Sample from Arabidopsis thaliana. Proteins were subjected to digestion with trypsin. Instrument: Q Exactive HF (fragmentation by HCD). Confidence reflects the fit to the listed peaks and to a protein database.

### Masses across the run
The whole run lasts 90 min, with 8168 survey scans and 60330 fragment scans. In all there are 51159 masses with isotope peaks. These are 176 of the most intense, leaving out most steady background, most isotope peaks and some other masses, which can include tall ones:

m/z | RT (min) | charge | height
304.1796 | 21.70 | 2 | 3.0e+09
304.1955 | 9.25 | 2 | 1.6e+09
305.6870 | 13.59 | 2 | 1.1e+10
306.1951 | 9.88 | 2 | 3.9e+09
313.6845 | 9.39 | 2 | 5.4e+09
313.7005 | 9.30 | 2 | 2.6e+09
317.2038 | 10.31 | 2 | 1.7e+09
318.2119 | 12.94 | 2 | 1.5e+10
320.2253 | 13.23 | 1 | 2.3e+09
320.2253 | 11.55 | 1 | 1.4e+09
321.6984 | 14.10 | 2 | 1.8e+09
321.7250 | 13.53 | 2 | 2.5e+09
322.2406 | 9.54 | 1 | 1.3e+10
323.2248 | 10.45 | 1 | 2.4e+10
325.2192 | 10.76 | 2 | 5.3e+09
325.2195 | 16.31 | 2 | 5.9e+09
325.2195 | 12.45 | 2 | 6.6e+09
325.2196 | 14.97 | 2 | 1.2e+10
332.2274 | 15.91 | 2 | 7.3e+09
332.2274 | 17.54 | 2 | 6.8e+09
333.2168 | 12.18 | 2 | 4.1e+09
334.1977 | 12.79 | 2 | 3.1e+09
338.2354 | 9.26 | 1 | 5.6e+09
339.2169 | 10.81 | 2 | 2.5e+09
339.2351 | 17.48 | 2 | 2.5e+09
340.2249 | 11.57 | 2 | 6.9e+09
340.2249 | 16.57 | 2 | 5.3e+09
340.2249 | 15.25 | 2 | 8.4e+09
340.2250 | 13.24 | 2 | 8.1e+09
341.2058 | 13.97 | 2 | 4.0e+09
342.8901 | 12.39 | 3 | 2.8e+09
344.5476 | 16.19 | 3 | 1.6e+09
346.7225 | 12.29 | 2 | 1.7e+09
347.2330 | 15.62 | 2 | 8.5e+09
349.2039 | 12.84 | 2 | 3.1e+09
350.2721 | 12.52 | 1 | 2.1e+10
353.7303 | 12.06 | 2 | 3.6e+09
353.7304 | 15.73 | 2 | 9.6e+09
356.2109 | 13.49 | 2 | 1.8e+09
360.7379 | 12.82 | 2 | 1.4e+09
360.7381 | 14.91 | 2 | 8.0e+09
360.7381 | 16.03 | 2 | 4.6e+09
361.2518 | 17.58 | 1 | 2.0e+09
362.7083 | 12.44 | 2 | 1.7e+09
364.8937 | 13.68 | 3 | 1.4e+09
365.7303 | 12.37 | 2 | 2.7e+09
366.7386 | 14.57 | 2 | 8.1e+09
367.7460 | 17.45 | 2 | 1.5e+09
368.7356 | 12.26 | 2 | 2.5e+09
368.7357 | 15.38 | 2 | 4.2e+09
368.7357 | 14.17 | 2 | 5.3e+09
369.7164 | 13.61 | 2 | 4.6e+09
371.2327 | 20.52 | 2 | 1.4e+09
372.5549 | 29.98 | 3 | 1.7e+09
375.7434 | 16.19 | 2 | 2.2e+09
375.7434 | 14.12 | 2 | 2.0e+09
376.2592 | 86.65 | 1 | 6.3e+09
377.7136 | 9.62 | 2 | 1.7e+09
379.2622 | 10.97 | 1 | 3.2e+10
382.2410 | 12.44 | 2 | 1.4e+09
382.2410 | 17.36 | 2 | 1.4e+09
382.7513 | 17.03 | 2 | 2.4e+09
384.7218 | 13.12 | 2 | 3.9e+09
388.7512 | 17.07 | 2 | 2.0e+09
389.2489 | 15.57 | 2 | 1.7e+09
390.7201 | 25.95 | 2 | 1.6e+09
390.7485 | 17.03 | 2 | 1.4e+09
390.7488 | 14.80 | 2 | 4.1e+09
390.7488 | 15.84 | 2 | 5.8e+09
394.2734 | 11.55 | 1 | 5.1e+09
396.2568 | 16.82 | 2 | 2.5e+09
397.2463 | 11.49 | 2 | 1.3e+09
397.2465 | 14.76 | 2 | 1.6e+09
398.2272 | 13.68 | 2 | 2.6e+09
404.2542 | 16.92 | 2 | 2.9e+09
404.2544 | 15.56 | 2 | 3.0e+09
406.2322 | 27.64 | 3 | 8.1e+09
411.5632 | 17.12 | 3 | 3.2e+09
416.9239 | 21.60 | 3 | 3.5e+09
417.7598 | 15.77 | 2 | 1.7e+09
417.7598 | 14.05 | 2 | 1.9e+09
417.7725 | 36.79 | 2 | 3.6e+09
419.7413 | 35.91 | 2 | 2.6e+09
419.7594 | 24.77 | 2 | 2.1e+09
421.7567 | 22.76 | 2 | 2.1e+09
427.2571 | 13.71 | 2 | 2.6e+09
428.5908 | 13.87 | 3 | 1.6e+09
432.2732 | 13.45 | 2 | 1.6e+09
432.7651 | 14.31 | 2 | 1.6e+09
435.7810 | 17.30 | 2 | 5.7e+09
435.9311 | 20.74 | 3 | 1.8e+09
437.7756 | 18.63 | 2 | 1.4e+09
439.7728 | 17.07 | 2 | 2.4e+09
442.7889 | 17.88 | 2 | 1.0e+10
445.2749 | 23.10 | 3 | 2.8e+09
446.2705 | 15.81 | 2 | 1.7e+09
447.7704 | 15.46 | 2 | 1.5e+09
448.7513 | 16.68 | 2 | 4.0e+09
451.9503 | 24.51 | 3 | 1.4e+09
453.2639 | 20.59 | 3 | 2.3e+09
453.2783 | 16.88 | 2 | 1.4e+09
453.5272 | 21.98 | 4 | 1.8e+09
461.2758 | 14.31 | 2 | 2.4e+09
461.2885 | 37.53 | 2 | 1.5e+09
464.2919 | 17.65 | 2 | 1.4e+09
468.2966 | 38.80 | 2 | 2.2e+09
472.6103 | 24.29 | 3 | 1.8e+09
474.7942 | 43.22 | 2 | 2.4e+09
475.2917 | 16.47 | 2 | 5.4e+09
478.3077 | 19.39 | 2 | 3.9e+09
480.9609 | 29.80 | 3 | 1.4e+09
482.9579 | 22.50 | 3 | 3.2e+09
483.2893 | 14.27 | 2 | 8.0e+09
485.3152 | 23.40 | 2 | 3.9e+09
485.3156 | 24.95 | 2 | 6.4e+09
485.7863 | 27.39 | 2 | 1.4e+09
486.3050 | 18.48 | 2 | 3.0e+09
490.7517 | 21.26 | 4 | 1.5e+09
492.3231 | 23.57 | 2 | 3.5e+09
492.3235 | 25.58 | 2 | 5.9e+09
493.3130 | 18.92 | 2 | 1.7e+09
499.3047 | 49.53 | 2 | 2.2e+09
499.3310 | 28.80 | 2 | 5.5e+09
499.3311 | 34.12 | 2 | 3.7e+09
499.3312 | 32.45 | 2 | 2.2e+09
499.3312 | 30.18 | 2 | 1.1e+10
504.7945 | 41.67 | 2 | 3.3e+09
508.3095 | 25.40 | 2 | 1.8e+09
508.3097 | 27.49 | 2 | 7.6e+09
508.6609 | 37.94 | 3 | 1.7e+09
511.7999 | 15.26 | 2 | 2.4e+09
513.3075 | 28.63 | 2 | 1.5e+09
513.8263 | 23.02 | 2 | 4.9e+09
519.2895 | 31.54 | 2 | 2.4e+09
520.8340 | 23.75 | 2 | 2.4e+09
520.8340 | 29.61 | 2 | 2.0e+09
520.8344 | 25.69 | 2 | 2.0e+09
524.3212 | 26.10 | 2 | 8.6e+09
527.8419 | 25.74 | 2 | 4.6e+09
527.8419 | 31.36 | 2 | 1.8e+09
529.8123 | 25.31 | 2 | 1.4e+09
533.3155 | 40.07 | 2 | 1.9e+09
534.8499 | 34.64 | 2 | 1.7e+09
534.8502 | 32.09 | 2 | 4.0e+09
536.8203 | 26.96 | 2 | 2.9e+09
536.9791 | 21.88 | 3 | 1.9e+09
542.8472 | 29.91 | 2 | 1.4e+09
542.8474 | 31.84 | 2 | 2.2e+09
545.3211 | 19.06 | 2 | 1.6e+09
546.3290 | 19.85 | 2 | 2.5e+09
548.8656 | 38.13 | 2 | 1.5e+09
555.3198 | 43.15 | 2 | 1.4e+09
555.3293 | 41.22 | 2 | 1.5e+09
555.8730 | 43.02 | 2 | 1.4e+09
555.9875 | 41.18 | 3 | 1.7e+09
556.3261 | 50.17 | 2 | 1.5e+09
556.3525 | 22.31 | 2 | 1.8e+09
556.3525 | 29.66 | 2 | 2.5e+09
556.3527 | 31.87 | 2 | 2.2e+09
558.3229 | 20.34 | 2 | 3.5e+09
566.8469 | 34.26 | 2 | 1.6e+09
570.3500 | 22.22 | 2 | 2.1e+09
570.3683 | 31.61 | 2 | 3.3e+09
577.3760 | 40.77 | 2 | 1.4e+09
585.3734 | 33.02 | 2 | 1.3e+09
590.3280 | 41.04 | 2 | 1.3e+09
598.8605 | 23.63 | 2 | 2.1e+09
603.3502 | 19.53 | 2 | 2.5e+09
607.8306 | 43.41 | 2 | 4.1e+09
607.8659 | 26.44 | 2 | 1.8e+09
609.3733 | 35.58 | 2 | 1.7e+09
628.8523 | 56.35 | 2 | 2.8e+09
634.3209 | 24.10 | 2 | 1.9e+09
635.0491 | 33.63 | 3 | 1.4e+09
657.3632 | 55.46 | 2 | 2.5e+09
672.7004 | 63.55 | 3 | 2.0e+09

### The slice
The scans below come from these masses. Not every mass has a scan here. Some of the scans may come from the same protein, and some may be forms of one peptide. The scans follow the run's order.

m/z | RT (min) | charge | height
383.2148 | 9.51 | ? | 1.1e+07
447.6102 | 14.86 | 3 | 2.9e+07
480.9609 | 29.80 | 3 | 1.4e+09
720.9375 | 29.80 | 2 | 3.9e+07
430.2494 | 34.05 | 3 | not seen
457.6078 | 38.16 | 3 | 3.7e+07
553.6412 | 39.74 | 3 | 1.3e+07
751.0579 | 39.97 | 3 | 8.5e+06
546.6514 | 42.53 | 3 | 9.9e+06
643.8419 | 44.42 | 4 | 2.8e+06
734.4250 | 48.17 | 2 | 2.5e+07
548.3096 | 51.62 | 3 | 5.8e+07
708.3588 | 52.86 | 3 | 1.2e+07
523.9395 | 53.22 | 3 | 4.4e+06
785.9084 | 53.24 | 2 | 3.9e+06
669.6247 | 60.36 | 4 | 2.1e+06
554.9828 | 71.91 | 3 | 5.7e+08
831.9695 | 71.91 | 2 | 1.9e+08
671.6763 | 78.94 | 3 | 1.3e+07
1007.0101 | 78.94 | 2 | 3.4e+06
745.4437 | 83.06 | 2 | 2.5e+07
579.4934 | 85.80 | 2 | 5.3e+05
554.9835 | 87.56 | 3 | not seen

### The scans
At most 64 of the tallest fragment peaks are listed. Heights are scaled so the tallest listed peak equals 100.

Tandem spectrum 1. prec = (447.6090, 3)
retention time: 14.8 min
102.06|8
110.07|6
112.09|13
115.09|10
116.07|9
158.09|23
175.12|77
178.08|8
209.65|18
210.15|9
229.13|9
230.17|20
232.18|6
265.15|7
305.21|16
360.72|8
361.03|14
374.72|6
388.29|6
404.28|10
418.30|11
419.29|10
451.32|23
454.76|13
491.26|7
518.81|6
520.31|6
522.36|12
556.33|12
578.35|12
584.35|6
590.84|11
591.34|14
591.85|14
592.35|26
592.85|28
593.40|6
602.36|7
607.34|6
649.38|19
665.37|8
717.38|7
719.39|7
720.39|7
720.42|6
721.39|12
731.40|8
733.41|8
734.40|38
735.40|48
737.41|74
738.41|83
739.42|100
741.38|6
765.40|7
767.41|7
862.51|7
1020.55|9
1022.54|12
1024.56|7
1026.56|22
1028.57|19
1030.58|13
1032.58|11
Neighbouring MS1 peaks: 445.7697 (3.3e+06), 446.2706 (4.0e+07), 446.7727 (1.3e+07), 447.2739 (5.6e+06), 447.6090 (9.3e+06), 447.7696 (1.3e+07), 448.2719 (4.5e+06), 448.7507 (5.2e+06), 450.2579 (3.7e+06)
Ion assignments:
451.32  y1 +K(tmtpro)
522.36  y2 +A
593.40  y3 +A
374.72  b4++
862.51  y6-H2O
602.36  b3-NH3
731.40  b4-NH3
102.06  E immonium
112.09  R-NH3 immonium
305.21  cleaved tag
Interpretation: (tmtpro)-RGTEAAK(tmtpro)
How sure: fairly high, 90%

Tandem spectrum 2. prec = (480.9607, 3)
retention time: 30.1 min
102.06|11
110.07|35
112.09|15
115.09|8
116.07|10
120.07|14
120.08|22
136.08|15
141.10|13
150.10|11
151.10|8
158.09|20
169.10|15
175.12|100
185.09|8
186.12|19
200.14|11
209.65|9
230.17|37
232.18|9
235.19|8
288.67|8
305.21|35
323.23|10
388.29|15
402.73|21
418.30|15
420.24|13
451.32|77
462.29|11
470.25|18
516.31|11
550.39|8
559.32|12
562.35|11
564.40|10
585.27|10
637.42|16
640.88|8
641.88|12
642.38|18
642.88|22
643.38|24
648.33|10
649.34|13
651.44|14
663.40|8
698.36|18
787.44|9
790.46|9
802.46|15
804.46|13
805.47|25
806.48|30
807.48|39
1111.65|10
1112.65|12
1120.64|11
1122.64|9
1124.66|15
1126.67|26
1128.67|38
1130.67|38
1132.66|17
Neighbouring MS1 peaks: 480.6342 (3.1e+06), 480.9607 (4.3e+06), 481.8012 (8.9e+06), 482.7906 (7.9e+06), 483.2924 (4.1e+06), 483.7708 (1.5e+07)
Ion assignments:
451.32  y1 +K(tmtpro)
550.39  y2 +V
637.42  y3 +S
420.24  b1 +(tmtpro)-D
288.67  b2++ +R
402.73  b4++ +ID
559.32  b2-NH3
112.09  R-NH3 immonium
305.21  cleaved tag
Interpretation: (tmtpro)-DRIDSVK(tmtpro)
How sure: high, 99%

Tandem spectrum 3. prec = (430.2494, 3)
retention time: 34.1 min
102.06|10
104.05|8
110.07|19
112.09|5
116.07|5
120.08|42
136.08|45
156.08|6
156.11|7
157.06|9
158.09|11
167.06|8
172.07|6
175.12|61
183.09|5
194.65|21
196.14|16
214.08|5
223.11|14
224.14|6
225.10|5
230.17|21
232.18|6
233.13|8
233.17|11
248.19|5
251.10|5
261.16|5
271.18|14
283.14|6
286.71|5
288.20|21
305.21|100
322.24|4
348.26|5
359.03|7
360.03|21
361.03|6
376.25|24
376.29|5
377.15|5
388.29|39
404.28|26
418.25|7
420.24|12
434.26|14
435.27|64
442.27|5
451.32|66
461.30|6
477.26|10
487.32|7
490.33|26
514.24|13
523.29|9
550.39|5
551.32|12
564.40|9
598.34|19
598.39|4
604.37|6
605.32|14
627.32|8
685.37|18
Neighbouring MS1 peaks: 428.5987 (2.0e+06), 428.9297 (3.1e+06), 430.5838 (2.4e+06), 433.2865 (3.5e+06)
Ion assignments:
175.12  y1 +R
288.20  y2 +L
435.27  y3 +F
598.34  y4 +Y
685.37  y5 +S
490.33  b2 +K(tmtpro)G
604.37  b3 +N
158.09  y1-NH3
271.18  y2-NH3
418.25  y3-NH3
112.09  R-NH3 immonium
120.08  F immonium
136.08  Y immonium
305.21  cleaved tag
Interpretation: K(tmtpro)GNSYFLR
How sure: fairly high, 85%
Also possible: (tmtpro)-KGNSYFLR [very low, 10%]
Too few site-determining ions to place the modification firmly.

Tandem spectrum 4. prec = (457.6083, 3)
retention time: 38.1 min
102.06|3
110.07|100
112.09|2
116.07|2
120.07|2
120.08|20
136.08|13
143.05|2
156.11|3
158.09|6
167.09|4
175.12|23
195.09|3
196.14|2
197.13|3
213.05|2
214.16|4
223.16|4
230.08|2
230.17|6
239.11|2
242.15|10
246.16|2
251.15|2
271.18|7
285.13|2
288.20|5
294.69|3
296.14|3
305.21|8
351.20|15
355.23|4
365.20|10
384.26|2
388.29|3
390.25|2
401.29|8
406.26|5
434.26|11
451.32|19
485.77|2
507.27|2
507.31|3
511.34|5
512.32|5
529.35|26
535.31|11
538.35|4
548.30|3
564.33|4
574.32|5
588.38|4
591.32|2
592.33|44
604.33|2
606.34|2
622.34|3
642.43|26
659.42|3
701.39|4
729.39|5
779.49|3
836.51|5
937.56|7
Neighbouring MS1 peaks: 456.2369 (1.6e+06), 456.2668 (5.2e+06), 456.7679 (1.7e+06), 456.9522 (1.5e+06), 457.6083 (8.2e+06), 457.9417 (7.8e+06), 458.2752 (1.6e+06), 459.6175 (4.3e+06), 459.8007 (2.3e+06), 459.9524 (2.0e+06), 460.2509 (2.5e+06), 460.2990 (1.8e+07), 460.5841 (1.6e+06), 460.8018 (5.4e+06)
Ion assignments:
175.12  y1 +R
288.20  y2 +L
401.29  y3 +I
529.35  y4 +Q
642.43  y5 +I
779.49  y6 +H
390.25  y6++
836.51  y7 +G
937.56  y8 +T
434.26  b1 +(tmtpro)-E
535.31  b2 +T
592.33  b3 +G
729.39  b4 +H
365.20  b4++
485.77  b6++ +IQ
158.09  y1-NH3
271.18  y2-NH3
384.26  y3-NH3
511.34  y4-H2O
512.32  y4-NH3
574.32  b3-H2O
406.26  a1
507.31  a2
564.33  a3
701.39  a4
167.09  int(GH-CO)
195.09  int(GH)
214.16  int(IQ-CO)
223.16  int(HI-CO)
242.15  int(IQ)
251.15  int(HI)
296.14  int(TGH)
355.23  int(IQI)
102.06  E immonium
110.07  H immonium
112.09  R-NH3 immonium
305.21  cleaved tag
Interpretation: (tmtpro)-ETGHIQILR
How sure: high, 99%

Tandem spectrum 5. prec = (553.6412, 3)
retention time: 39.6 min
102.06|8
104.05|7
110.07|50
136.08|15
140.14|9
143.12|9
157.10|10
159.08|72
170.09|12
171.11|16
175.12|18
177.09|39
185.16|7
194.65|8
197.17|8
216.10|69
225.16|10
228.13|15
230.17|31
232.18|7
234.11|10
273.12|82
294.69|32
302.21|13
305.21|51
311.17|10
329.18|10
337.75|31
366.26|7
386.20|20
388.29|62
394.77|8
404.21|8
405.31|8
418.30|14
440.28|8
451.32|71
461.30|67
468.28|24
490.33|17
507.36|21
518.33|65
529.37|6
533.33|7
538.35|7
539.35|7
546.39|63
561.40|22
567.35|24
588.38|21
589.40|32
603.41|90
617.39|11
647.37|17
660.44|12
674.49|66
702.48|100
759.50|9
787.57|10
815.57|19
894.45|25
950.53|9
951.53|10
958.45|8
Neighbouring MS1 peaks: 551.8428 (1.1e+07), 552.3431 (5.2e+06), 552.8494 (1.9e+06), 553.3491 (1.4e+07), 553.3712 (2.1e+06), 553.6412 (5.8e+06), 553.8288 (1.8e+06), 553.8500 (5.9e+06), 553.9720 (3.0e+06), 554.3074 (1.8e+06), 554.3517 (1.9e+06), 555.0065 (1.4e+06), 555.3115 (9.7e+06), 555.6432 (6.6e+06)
Ion assignments:
451.32  y1 +K(tmtpro)
588.38  y2 +H
294.69  y2++
468.28  b1 +(tmtpro)-Y
567.35  b2 +V
958.45  b5 +M(ox)ED
894.45  b5-CH4SO
440.28  a1
539.35  a2
102.06  E immonium
104.05  M immonium
110.07  H immonium
136.08  Y immonium
305.21  cleaved tag
Interpretation: (tmtpro)-YVM(ox)EDIHK(tmtpro)
How sure: high, 98%

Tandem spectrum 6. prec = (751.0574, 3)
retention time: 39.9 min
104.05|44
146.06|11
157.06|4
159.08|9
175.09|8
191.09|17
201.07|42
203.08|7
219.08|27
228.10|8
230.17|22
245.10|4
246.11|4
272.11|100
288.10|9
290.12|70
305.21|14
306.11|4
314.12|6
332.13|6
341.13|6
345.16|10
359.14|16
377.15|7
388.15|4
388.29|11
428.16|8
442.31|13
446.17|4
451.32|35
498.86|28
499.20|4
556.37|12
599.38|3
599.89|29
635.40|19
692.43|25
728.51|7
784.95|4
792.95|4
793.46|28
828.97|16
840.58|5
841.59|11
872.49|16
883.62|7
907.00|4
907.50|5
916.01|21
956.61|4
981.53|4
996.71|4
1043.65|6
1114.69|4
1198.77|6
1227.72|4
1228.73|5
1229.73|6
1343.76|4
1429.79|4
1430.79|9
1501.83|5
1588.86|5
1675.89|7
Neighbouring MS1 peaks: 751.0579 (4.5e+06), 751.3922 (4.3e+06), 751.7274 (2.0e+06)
Ion assignments:
451.32  y1 +K(tmtpro)
883.62  y2 +K(tmtpro)
442.31  y2++
996.71  y3 +L
498.86  y3++
556.37  y4++ +D
1198.77  y5 +S
599.89  y5++
635.40  y6++ +A
692.43  y7++ +N
793.46  y9++ +SD
828.97  y10++ +A
872.49  y11++ +S
916.01  y12++ +S
981.53  y13++ +M
219.08  b2 +MS
290.12  b3 +A
784.95  y9-NH3++
907.00  y12-H2O++
907.50  y12-NH3++
201.07  b2-H2O
272.11  b3-H2O
191.09  a2
159.08  int(SA)
175.09  int(AM-CO)
203.08  int(AM)
228.10  int(SSA-H2O)
246.11  int(SSA)
288.10  int(MSS-H2O)
306.11  int(MSS)
377.15  int(SAMS)
388.15  int(ASDN)
104.05  M immonium
305.21  cleaved tag
Interpretation: MSAMSSASDNASDLK(tmtpro)K(tmtpro)
How sure: high, 99%

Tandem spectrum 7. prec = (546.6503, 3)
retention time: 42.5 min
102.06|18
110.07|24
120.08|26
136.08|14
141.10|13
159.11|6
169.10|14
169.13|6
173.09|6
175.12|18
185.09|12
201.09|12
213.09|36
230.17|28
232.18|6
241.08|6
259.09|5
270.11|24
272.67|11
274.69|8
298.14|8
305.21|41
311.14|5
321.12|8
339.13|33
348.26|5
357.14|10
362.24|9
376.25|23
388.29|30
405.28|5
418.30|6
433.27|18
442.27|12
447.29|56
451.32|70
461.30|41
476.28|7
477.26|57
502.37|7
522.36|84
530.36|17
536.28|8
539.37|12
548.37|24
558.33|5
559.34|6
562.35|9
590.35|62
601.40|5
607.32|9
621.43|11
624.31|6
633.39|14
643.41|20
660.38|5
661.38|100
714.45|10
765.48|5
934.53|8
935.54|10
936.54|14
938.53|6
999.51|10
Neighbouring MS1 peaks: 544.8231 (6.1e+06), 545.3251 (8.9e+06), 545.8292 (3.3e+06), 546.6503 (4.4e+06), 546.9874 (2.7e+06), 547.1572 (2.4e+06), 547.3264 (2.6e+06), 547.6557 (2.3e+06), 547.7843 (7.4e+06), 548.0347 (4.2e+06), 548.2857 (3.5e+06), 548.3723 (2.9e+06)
Ion assignments:
451.32  y1 +K(tmtpro)
522.36  y2 +A
621.43  y3 +V
765.48  y5 +GS
362.24  b1 +(tmtpro)-G
477.26  b2 +D
590.35  b3 +L
661.38  b4 +A
999.51  b8-H2O
562.35  a3
633.39  a4
270.11  int(PDG)
357.14  int(PDGS)
305.21  cleaved tag
Interpretation: (tmtpro)-GDLAPDGSVAK(tmtpro)
How sure: high, 99%

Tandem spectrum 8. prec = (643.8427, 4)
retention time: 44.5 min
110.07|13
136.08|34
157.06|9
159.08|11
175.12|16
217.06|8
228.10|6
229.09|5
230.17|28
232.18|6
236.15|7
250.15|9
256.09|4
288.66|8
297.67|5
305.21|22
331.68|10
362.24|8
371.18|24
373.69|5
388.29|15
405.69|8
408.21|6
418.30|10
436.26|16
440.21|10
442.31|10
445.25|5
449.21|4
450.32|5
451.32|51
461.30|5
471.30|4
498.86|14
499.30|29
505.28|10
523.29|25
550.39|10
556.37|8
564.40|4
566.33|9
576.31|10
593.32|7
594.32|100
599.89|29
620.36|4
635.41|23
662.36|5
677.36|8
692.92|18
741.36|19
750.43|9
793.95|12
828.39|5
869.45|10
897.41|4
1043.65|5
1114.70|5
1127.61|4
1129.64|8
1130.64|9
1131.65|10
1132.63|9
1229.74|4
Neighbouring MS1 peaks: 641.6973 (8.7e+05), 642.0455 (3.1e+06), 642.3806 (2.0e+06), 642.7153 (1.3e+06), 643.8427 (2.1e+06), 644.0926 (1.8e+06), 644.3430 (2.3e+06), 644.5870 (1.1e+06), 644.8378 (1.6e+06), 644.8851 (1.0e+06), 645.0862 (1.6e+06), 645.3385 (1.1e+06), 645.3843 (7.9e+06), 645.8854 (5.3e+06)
Compared with scan 6, the neutral mass is about 321.19 Da heavier. The peaks in common include scan 6's y1, y2++, y3++, y4++, y5++ and y6++.
Ion assignments:
451.32  y1 +K(tmtpro)
442.31  y2++ +K(tmtpro)
498.86  y3++ +L
556.37  y4++ +D
599.89  y5++ +S
635.41  y6++ +A
692.92  y7++ +N(deam)
750.43  y8++ +D
793.95  y9++ +S
436.26  b1 +(tmtpro)-M
523.29  b2 +S
594.32  b3 +A
741.36  b4 +M(ox)
828.39  b5 +S
505.28  b2-H2O
576.31  b3-H2O
677.36  b4-CH4SO
897.41  b6-H2O
566.33  a3
159.08  int(SA)
305.21  cleaved tag
Interpretation: (tmtpro)-MSAM(ox)SSASDN(deam)ASDLK(tmtpro)K(tmtpro)
How sure: high, 99%

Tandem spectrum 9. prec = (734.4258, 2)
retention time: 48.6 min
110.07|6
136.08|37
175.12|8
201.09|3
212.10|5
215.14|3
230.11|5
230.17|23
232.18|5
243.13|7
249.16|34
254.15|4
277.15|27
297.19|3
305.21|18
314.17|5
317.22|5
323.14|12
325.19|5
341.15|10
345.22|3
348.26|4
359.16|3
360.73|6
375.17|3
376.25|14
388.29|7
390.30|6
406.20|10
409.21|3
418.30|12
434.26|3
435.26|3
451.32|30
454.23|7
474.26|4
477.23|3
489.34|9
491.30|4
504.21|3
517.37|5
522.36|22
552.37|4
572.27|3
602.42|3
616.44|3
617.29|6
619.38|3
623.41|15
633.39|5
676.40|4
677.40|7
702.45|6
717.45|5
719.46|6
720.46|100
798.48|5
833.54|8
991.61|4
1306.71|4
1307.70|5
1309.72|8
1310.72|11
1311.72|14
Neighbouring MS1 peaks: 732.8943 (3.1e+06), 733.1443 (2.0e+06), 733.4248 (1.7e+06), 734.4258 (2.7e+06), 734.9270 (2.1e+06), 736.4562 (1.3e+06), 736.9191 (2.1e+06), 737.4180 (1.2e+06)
Ion assignments:
451.32  y1 +K(tmtpro)
522.36  y2 +A
623.41  y3 +T
720.46  y4 +P
833.54  y5 +L
991.61  y7 +GT
277.15  b2 +YL
406.20  b3 +E
477.23  b4 +A
702.45  y4-H2O
617.29  b6-H2O
249.16  a2
201.09  int(EA)
212.10  int(AGT-H2O)
215.14  int(TL)
230.11  int(AGT)
243.13  int(LE)
314.17  int(LEA)
359.16  int(EAGT)
136.08  Y immonium
305.21  cleaved tag
Interpretation: YLEAGTLPTAK(tmtpro)
How sure: high, 99%

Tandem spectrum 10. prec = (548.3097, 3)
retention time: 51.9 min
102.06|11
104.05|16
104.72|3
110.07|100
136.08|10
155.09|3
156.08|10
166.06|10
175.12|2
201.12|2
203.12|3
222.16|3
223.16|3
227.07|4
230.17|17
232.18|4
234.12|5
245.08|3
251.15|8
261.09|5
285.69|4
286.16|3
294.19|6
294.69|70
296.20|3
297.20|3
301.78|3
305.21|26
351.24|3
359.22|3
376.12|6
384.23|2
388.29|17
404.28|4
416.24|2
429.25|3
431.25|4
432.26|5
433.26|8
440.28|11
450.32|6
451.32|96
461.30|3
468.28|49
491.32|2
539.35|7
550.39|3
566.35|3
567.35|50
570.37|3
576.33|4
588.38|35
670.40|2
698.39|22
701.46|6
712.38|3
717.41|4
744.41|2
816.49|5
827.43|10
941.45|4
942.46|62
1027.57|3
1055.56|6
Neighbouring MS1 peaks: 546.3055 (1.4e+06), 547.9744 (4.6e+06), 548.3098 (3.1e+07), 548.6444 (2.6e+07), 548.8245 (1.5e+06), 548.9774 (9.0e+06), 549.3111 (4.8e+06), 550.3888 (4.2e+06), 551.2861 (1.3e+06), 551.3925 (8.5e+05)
Against scan 5, this peptide measures about 15.99 Da lighter. Shared peaks include that scan's b1, b2, y1, y2 and y2++. Moved by the same mass: scan 5's b5 to 942.46.
Ion assignments:
451.32  y1 +K(tmtpro)
588.38  y2 +H
294.69  y2++
701.46  y3 +I
351.24  y3++
816.49  y4 +D
468.28  b1 +(tmtpro)-Y
567.35  b2 +V
698.39  b3 +M
827.43  b4 +E
942.46  b5 +D
570.37  y2-H2O
440.28  a1
539.35  a2
670.40  a3
223.16  int(IH-CO)
227.07  int(ED-H2O)
245.08  int(ED)
251.15  int(IH)
261.09  int(ME)
376.12  int(MED)
102.06  E immonium
104.05  M immonium
110.07  H immonium
136.08  Y immonium
305.21  cleaved tag
Interpretation: (tmtpro)-YVMEDIHK(tmtpro)
How sure: high, 99%

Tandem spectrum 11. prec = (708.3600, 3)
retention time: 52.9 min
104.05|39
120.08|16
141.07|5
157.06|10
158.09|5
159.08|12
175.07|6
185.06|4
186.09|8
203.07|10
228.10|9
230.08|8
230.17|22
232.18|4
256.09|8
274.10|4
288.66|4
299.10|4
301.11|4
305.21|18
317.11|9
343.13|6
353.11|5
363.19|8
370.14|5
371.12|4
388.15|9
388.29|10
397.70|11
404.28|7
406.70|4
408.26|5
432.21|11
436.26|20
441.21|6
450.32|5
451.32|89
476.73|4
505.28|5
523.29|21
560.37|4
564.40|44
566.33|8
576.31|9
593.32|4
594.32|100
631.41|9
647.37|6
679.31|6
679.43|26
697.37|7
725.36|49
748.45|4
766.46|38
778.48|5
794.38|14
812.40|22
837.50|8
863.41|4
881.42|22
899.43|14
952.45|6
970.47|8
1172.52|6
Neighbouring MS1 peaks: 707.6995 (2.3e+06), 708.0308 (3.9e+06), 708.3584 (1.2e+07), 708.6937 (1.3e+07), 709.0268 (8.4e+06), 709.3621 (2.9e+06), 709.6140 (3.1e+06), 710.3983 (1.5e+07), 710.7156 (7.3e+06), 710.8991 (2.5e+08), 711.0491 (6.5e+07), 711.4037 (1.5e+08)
Against scan 8, this peptide measures about 449.28 Da lighter. The peaks in common include scan 8's b1, b2, b3 and y1.
Ion assignments:
451.32  y1 +K(tmtpro)
564.40  y2 +L
679.43  y3 +D
766.46  y4 +S
837.50  y5 +A
436.26  b1 +(tmtpro)-M
523.29  b2 +S
594.32  b3 +A
725.36  b4 +M
812.40  b5 +S
899.43  b6 +S
970.47  b7 +A
1172.52  b9 +SD
748.45  y4-H2O
505.28  b2-H2O
576.31  b3-H2O
794.38  b5-H2O
881.42  b6-H2O
952.45  b7-H2O
408.26  a1
566.33  a3
697.37  a4
141.07  int(SA-H2O)
157.06  int(SS-H2O)
158.09  int(NA-CO)
159.08  int(SA)
175.07  int(SS)
185.06  int(SD-H2O)
186.09  int(NA)
203.07  int(SD)
230.08  int(DN)
256.09  int(ASD-H2O)
274.10  int(ASD)
299.10  int(SDN-H2O)
301.11  int(DNA)
317.11  int(SDN)
388.15  int(ASDN)
104.05  M immonium
305.21  cleaved tag
Interpretation: (tmtpro)-MSAMSSASDNASDLK(tmtpro)
How sure: high, 99%

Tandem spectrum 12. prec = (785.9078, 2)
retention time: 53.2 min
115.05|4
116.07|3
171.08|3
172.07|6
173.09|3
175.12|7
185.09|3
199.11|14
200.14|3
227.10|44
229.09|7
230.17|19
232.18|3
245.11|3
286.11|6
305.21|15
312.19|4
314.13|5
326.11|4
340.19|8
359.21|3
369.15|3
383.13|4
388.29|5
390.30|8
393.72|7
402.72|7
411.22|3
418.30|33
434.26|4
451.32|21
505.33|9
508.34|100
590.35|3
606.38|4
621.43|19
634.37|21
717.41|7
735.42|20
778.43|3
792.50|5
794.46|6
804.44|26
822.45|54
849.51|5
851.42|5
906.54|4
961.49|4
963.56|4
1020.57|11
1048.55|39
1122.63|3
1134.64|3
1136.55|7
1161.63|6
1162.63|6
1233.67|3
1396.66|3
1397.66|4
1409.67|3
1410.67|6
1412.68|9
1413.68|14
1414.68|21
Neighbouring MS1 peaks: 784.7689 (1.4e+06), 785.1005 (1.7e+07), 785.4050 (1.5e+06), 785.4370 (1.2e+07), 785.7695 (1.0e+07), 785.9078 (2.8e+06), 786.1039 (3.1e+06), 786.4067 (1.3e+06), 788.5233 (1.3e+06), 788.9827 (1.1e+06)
Ion assignments:
175.12  y1 +R
851.42  y8
1136.55  y11 +GVE
434.26  b1 +(tmtpro)-E
590.35  b3 +GV
961.49  b7
305.21  cleaved tag
Interpretation: (tmtpro)-EGVENAGMVGFR picked at isotope +1
How sure: low, 55%
Also possible: something else [low, 45%]

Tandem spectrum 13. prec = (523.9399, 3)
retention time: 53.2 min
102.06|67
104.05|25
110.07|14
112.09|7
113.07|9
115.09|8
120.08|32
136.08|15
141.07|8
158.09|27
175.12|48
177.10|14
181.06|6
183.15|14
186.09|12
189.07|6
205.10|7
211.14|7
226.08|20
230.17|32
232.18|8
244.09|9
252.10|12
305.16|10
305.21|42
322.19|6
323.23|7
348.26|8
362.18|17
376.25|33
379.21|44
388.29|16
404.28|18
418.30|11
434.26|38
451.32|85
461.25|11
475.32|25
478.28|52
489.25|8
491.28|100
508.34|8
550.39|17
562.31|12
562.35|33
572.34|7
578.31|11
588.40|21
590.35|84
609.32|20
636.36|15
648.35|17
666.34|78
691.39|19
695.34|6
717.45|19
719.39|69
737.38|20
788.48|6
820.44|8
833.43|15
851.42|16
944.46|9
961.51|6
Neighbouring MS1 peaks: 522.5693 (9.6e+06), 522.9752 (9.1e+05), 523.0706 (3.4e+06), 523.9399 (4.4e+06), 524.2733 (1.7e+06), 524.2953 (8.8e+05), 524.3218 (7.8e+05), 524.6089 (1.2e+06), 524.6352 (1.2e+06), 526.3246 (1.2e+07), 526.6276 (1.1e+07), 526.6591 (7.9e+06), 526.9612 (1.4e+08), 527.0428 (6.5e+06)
Ion assignments:
175.12  y1 +R
322.19  y2 +F
379.21  y3 +G
478.28  y4 +V
609.32  y5 +M
305.16  y5++
666.34  y6 +G
737.38  y7 +A
851.42  y8 +N
434.26  b1 +(tmtpro)-E
491.28  b2 +G
590.35  b3 +V
719.39  b4 +E
833.43  b5 +N
158.09  y1-NH3
362.18  y3-NH3
461.25  y4-NH3
572.34  b3-H2O
944.46  b7-NH3
562.35  a3
691.39  a4
177.10  int(GF-CO)
186.09  int(NA)
189.07  int(GM)
205.10  int(GF)
226.08  int(EN-H2O)
244.09  int(EN)
102.06  E immonium
104.05  M immonium
112.09  R-NH3 immonium
120.08  F immonium
305.21  cleaved tag
Interpretation: (tmtpro)-EGVENAGMVGFR
How sure: high, 99%

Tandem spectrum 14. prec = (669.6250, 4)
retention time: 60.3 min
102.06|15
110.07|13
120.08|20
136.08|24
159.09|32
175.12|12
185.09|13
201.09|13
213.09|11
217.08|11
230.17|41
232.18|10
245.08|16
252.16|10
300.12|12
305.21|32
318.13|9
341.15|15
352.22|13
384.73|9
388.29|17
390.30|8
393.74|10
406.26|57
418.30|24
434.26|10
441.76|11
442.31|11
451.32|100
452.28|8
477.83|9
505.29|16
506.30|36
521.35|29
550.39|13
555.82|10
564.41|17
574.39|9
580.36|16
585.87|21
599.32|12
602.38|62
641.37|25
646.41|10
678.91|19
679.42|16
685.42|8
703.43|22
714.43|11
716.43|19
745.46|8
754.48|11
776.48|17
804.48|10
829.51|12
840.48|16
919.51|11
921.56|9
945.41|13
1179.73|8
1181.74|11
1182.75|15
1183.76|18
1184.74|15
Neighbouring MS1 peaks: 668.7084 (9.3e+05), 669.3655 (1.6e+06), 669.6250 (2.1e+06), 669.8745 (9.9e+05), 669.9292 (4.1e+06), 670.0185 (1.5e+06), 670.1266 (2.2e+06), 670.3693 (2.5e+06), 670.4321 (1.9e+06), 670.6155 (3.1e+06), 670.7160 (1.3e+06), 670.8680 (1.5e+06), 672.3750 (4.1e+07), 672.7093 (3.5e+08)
Ion assignments:
451.32  y1 +K(tmtpro)
442.31  y2++ +K(tmtpro)
477.83  y3++ +A
521.35  y4++ +S
585.87  y5++ +E
678.91  y6++ +W
714.43  y7++ +A
406.26  b1 +(tmtpro)-T
602.38  b3 +PV
703.43  b4 +T
804.48  b5 +T
919.51  b6 +D
685.42  b4-H2O
574.39  a3
776.48  a5
300.12  int(TTD-H2O)
318.13  int(TTD)
102.06  E immonium
159.09  W immonium
305.21  cleaved tag
Interpretation: (tmtpro)-TPVTTDEAEAWESAK(tmtpro)K(tmtpro)
How sure: high, 99%

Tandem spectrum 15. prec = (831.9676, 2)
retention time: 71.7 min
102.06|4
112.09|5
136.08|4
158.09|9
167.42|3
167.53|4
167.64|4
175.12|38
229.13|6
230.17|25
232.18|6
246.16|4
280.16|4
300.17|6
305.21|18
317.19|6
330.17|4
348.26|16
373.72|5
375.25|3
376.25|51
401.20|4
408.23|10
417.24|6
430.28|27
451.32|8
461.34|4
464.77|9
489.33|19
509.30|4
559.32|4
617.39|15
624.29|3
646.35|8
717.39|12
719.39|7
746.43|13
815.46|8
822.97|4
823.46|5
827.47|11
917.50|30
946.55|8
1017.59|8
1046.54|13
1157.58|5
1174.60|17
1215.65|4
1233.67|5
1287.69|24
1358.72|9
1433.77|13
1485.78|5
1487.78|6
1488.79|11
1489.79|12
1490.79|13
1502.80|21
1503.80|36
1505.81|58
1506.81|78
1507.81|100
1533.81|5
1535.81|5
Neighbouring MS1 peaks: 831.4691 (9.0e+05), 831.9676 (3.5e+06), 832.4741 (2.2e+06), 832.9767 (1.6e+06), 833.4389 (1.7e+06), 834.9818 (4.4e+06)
Ion assignments:
175.12  y1 +R
246.16  y2 +A
317.19  y3 +A
430.28  y4 +L
559.32  y5 +E
646.35  y6 +S
717.39  y7 +A
917.50  y9 +SL
1046.54  y10 +E
1174.60  y11 +Q
1287.69  y12 +L
376.25  b1 +(tmtpro)-A
489.33  b2 +L
617.39  b3 +Q
746.43  b4 +E
946.55  b6 +SL
1017.59  b7 +A
1233.67  b9 +SE
158.09  y1-NH3
229.13  y2-NH3
300.17  y3-NH3
1157.58  y11-NH3
815.46  b5-H2O
1215.65  b9-H2O
348.26  a1
461.34  a2
822.97  prec-H2O++
823.46  prec-NH3++
330.17  int(ESL)
401.20  int(ESLA)
102.06  E immonium
112.09  R-NH3 immonium
305.21  cleaved tag
Interpretation: (tmtpro)-ALQESLASELAAR
How sure: high, 99%

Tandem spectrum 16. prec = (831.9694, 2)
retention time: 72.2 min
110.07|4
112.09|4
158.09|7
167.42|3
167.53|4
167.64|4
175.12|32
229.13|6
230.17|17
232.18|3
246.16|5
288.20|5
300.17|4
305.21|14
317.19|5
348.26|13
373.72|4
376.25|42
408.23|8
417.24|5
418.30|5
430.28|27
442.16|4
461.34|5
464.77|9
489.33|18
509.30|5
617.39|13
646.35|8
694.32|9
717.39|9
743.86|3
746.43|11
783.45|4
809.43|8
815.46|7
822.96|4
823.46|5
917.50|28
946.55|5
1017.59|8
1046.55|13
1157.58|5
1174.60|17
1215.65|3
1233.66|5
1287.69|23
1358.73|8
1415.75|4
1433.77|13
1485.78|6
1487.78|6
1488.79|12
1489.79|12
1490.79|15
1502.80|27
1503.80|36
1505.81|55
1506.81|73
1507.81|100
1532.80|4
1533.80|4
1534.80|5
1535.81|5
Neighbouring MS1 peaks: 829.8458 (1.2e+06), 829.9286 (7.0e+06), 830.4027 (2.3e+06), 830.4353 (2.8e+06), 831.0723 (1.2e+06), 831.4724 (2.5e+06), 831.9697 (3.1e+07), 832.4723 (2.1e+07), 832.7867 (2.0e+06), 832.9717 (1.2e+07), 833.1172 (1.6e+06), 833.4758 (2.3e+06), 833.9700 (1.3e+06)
Same precursor as scan 15. Shared peaks include that scan's y3, y4, y6, y7, y9, y10, y11 and y12.
Ion assignments:
175.12  y1 +R
246.16  y2 +A
317.19  y3 +A
430.28  y4 +L
646.35  y6 +SE
717.39  y7 +A
917.50  y9 +SL
1046.55  y10 +E
1174.60  y11 +Q
1287.69  y12 +L
376.25  b1 +(tmtpro)-A
489.33  b2 +L
617.39  b3 +Q
746.43  b4 +E
946.55  b6 +SL
1017.59  b7 +A
1233.66  b9 +SE
158.09  y1-NH3
229.13  y2-NH3
300.17  y3-NH3
1157.58  y11-NH3
815.46  b5-H2O
1215.65  b9-H2O
348.26  a1
461.34  a2
822.96  prec-H2O++
823.46  prec-NH3++
112.09  R-NH3 immonium
305.21  cleaved tag
Interpretation: (tmtpro)-ALQESLASELAAR
How sure: high, 99%

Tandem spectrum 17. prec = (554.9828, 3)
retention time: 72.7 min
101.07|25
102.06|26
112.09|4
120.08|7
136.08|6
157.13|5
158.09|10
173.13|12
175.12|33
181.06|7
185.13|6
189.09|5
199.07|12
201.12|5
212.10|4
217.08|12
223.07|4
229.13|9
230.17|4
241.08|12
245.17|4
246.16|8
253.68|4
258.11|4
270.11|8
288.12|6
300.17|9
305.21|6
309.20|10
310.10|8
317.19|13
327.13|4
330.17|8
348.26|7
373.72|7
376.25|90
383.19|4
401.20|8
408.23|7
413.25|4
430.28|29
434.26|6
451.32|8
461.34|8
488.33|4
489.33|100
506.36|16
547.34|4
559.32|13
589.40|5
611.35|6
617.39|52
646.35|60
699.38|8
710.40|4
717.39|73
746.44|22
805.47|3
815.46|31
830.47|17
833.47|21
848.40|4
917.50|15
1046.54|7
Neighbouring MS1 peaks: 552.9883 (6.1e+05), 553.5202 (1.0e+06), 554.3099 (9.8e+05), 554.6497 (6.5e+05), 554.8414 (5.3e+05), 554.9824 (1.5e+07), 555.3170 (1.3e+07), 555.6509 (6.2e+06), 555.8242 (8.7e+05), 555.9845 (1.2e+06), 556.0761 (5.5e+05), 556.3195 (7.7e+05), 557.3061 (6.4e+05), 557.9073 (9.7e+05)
Same neutral mass as scan 16, at another charge and at about the same time. Shared peaks include that scan's y1, y2, y3, y4, y6, y7, y9 and y10.
Ion assignments:
175.12  y1 +R
246.16  y2 +A
317.19  y3 +A
430.28  y4 +L
559.32  y5 +E
646.35  y6 +S
717.39  y7 +A
830.47  y8 +L
917.50  y9 +S
1046.54  y10 +E
376.25  b1 +(tmtpro)-A
489.33  b2 +L
617.39  b3 +Q
746.44  b4 +E
833.47  b5 +S
158.09  y1-NH3
229.13  y2-NH3
300.17  y3-NH3
413.25  y4-NH3
699.38  y7-H2O
815.46  b5-H2O
348.26  a1
461.34  a2
589.40  a3
805.47  a5
157.13  int(LA-CO)
173.13  int(SL-CO)
185.13  int(LA)
189.09  int(ES-CO)
199.07  int(ES-H2O)
201.12  int(SL)
217.08  int(ES)
258.11  int(QE)
270.11  int(ASE-H2O)
288.12  int(ASE)
330.17  int(ESL)
401.20  int(ESLA)
101.07  Q immonium
102.06  E immonium
112.09  R-NH3 immonium
305.21  cleaved tag
Interpretation: (tmtpro)-ALQESLASELAAR
How sure: high, 99%

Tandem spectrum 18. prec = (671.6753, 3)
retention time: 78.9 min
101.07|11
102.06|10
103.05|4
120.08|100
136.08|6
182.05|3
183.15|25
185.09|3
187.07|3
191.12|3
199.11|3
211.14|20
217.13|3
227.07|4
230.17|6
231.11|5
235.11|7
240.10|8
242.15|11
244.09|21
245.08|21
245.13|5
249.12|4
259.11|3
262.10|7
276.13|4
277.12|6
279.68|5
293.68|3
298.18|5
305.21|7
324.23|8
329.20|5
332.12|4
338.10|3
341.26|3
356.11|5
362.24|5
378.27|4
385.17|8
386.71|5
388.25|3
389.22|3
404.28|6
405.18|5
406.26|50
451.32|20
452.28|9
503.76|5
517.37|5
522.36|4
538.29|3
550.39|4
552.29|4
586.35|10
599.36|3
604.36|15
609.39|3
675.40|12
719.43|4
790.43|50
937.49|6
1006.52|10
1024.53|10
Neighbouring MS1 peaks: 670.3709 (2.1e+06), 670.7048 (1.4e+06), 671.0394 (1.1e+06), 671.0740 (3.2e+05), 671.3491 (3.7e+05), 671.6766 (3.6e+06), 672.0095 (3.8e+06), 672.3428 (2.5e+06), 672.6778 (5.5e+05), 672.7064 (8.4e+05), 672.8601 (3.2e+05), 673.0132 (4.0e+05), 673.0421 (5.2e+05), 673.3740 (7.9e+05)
Ion assignments:
262.10  y2 +QD
406.26  b1 +(tmtpro)-T
604.36  b3 +PT
675.40  b4 +A
790.43  b5 +D
937.49  b6 +F
1024.53  b7 +S
244.09  y2-H2O
245.08  y2-NH3
586.35  b3-H2O
1006.52  b7-H2O
378.27  a1
183.15  int(PI-CO)
185.09  int(SP)
187.07  int(AD)
199.11  int(PT)
211.14  int(PI)
235.11  int(FS)
242.15  int(LQ)
249.12  int(FE-CO)
259.11  int(FE-H2O)
276.13  int(QF)
277.12  int(FE)
298.18  int(SPI)
324.23  int(PIL)
385.17  int(PTAD)
389.22  int(LQF)
405.18  int(QFE)
452.28  int(PILQ)
599.36  int(PILQF)
101.07  Q immonium
102.06  E immonium
120.08  F immonium
305.21  cleaved tag
Interpretation: (tmtpro)-TPTADFSPILQFEQD
How sure: high, 99%

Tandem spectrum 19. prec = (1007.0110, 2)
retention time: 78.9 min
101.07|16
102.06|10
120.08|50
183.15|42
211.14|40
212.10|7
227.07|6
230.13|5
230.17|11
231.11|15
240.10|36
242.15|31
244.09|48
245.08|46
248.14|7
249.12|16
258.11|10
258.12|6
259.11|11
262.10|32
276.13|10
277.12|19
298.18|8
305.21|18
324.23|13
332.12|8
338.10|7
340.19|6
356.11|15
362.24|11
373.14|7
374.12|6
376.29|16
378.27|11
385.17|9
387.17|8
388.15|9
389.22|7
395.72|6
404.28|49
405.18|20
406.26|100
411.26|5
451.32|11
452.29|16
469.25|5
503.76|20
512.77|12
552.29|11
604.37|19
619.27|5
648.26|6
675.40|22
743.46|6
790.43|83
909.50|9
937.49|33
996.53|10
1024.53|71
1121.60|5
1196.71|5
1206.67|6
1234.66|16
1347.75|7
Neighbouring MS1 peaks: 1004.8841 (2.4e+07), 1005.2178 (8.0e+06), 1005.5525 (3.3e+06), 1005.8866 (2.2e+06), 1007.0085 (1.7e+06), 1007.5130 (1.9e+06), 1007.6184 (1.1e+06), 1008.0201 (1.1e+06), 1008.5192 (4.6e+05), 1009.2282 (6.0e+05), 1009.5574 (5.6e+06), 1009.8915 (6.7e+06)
The same neutral mass as scan 18, in a different charge state and at about the same time. Shared peaks include scan 18's b1, b3, b4, b5, b6, b7 and y2.
Ion assignments:
262.10  y2 +QD
406.26  b1 +(tmtpro)-T
604.37  b3 +PT
675.40  b4 +A
790.43  b5 +D
937.49  b6 +F
1024.53  b7 +S
1234.66  b9 +PI
1347.75  b10 +L
244.09  y2-H2O
245.08  y2-NH3
373.14  y3-H2O
374.12  y3-NH3
648.26  y5-H2O
378.27  a1
909.50  a6
996.53  a7
1206.67  a9
183.15  int(PI-CO)
211.14  int(PI)
240.10  int(EQ-H2O)
242.15  int(LQ)
248.14  int(QF-CO)
249.12  int(FE-CO)
258.11  int(EQ)
259.11  int(FE-H2O)
276.13  int(QF)
277.12  int(FE)
298.18  int(SPI)
324.23  int(PIL)
385.17  int(PTAD)
387.17  int(QFE-H2O)
389.22  int(LQF)
405.18  int(QFE)
411.26  int(SPIL)
452.29  int(PILQ)
619.27  int(PTADFS)
101.07  Q immonium
102.06  E immonium
120.08  F immonium
305.21  cleaved tag
Interpretation: (tmtpro)-TPTADFSPILQFEQD
How sure: high, 99%

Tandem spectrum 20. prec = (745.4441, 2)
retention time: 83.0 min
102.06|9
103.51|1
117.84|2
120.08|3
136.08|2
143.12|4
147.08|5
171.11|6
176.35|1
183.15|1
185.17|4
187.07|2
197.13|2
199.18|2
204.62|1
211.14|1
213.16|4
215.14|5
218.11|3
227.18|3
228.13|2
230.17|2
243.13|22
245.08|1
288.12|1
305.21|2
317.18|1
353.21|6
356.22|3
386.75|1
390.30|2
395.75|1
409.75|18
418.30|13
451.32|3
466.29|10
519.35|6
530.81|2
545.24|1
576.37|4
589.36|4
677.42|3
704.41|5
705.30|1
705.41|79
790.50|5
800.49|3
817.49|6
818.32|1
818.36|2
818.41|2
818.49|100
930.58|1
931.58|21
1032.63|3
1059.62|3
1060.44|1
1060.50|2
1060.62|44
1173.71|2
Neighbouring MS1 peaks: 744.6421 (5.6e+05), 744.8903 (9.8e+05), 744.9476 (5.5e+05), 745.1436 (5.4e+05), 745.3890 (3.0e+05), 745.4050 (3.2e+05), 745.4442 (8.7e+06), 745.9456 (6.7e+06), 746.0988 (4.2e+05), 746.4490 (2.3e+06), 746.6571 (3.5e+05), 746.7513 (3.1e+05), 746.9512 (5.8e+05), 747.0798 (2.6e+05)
Ion assignments:
147.08  y2 +GA
218.11  y3 +A
317.18  y4 +V
418.30  b1 +(tmtpro)-I
519.35  b2 +T
576.37  b3 +G
705.41  b4 +E
818.49  b5 +I
931.58  b6 +L
1060.62  b7 +E
1173.71  b8 +I
800.49  b5-H2O
390.30  a1
677.42  a4
790.50  a5
1032.63  a7
143.12  int(VA-CO)
171.11  int(VA)
185.17  int(IV-CO)
187.07  int(GE)
199.18  int(IL-CO)
213.16  int(IV)
215.14  int(EI-CO)
227.18  int(IL)
228.13  int(VAG)
243.13  int(EI)
288.12  int(TGE)
356.22  int(EIL)
102.06  E immonium
305.21  cleaved tag
Interpretation: (tmtpro)-ITGEILEIVAGA
How sure: high, 98%

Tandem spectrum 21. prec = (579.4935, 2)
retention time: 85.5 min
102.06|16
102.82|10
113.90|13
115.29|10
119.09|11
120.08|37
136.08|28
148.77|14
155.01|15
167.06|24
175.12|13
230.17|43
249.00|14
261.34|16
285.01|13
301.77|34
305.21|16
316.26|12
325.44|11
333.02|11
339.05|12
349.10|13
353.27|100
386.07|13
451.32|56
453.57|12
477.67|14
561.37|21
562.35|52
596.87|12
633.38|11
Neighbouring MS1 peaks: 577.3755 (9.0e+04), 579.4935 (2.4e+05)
Ion assignments: nothing assigned
Interpretation: no confident match

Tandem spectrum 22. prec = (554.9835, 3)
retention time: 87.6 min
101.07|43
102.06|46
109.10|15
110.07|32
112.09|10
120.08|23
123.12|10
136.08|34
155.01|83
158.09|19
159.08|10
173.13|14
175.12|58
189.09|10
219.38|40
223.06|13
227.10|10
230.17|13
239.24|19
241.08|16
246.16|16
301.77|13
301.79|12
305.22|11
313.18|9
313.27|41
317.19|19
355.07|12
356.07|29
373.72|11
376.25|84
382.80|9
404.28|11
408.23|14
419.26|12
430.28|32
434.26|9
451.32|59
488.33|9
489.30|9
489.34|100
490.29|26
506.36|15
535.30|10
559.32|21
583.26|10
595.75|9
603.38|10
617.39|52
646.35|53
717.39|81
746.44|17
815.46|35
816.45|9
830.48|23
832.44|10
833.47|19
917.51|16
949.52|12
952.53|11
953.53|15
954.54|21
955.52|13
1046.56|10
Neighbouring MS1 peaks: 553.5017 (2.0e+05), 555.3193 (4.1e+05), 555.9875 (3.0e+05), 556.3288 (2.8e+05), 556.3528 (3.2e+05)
The same precursor as scan 17, but 15 min later. Shared peaks include scan 17's y3, y4, y5, y6, y7, y8, y9 and y10.
Ion assignments:
175.12  y1 +R
246.16  y2 +A
317.19  y3 +A
430.28  y4 +L
559.32  y5 +E
646.35  y6 +S
717.39  y7 +A
830.48  y8 +L
917.51  y9 +S
1046.56  y10 +E
376.25  b1 +(tmtpro)-A
489.34  b2 +L
617.39  b3 +Q
746.44  b4 +E
833.47  b5 +S
158.09  y1-NH3
815.46  b5-H2O
816.45  b5-NH3
159.08  int(AS)
101.07  Q immonium
102.06  E immonium
112.09  R-NH3 immonium
305.22  cleaved tag
Interpretation: (tmtpro)-ALQESLASELAAR
How sure: high, 99%

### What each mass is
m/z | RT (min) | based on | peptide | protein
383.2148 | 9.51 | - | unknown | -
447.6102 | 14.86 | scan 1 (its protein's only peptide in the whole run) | (tmtpro)-RGTEAAK(tmtpro) | PSBT (rests on one peptide)
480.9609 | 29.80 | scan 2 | (tmtpro)-DRIDSVK(tmtpro) | ATPC1
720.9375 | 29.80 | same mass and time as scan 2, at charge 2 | (tmtpro)-DRIDSVK(tmtpro) | ATPC1
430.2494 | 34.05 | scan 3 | K(tmtpro)GNSYFLR (site uncertain) | ATPC1
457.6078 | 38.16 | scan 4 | (tmtpro)-ETGHIQILR | DHAD
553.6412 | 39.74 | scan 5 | (tmtpro)-YVM(ox)EDIHK(tmtpro) | DHAD
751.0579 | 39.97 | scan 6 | MSAMSSASDNASDLK(tmtpro)K(tmtpro) | ATPC1
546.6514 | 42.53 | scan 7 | (tmtpro)-GDLAPDGSVAK(tmtpro) | DHAD
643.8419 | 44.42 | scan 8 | (tmtpro)-MSAM(ox)SSASDN(deam)ASDLK(tmtpro)K(tmtpro) | ATPC1
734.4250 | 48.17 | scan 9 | YLEAGTLPTAK(tmtpro) | ATPC1
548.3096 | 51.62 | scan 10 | (tmtpro)-YVMEDIHK(tmtpro) | DHAD
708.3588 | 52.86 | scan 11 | (tmtpro)-MSAMSSASDNASDLK(tmtpro) | ATPC1
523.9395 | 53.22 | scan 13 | (tmtpro)-EGVENAGMVGFR | DHAD
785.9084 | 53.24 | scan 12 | (tmtpro)-EGVENAGMVGFR picked at isotope +1 (uncertain) | DHAD, if the peptide is right
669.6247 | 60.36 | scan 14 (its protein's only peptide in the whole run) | (tmtpro)-TPVTTDEAEAWESAK(tmtpro)K(tmtpro) | ATAB2 (rests on one peptide)
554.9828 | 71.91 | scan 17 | (tmtpro)-ALQESLASELAAR | ATPC1
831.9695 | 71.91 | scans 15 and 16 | (tmtpro)-ALQESLASELAAR | ATPC1
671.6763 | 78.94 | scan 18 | (tmtpro)-TPTADFSPILQFEQD | ATPC1
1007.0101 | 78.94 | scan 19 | (tmtpro)-TPTADFSPILQFEQD | ATPC1
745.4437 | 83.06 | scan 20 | (tmtpro)-ITGEILEIVAGA | ATPC1 (or a close relative)
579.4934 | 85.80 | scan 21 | unknown | -
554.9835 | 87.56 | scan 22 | (tmtpro)-ALQESLASELAAR | ATPC1

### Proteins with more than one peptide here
- Scans 2, 3, 6, 8, 9, 11, 15, 16, 17, 18, 19, 20 and 22: 8 peptides of ATP synthase gamma chain 1, chloroplastic (ATPC1, Q01908). These scans cover residues 58-64, 172-179, 188-198, 282-296, 316-344 and 358-369 of its 373 residues. 1 of the peptides could also come from a close relative.
- Scans 4, 5, 7, 10 and 13: 4 peptides of Dihydroxy-acid dehydratase, chloroplastic (DHAD, Q9LIR4). These scans cover residues 113-124, 363-370 and 425-444 of its 608 residues. Scan 12 may belong here too.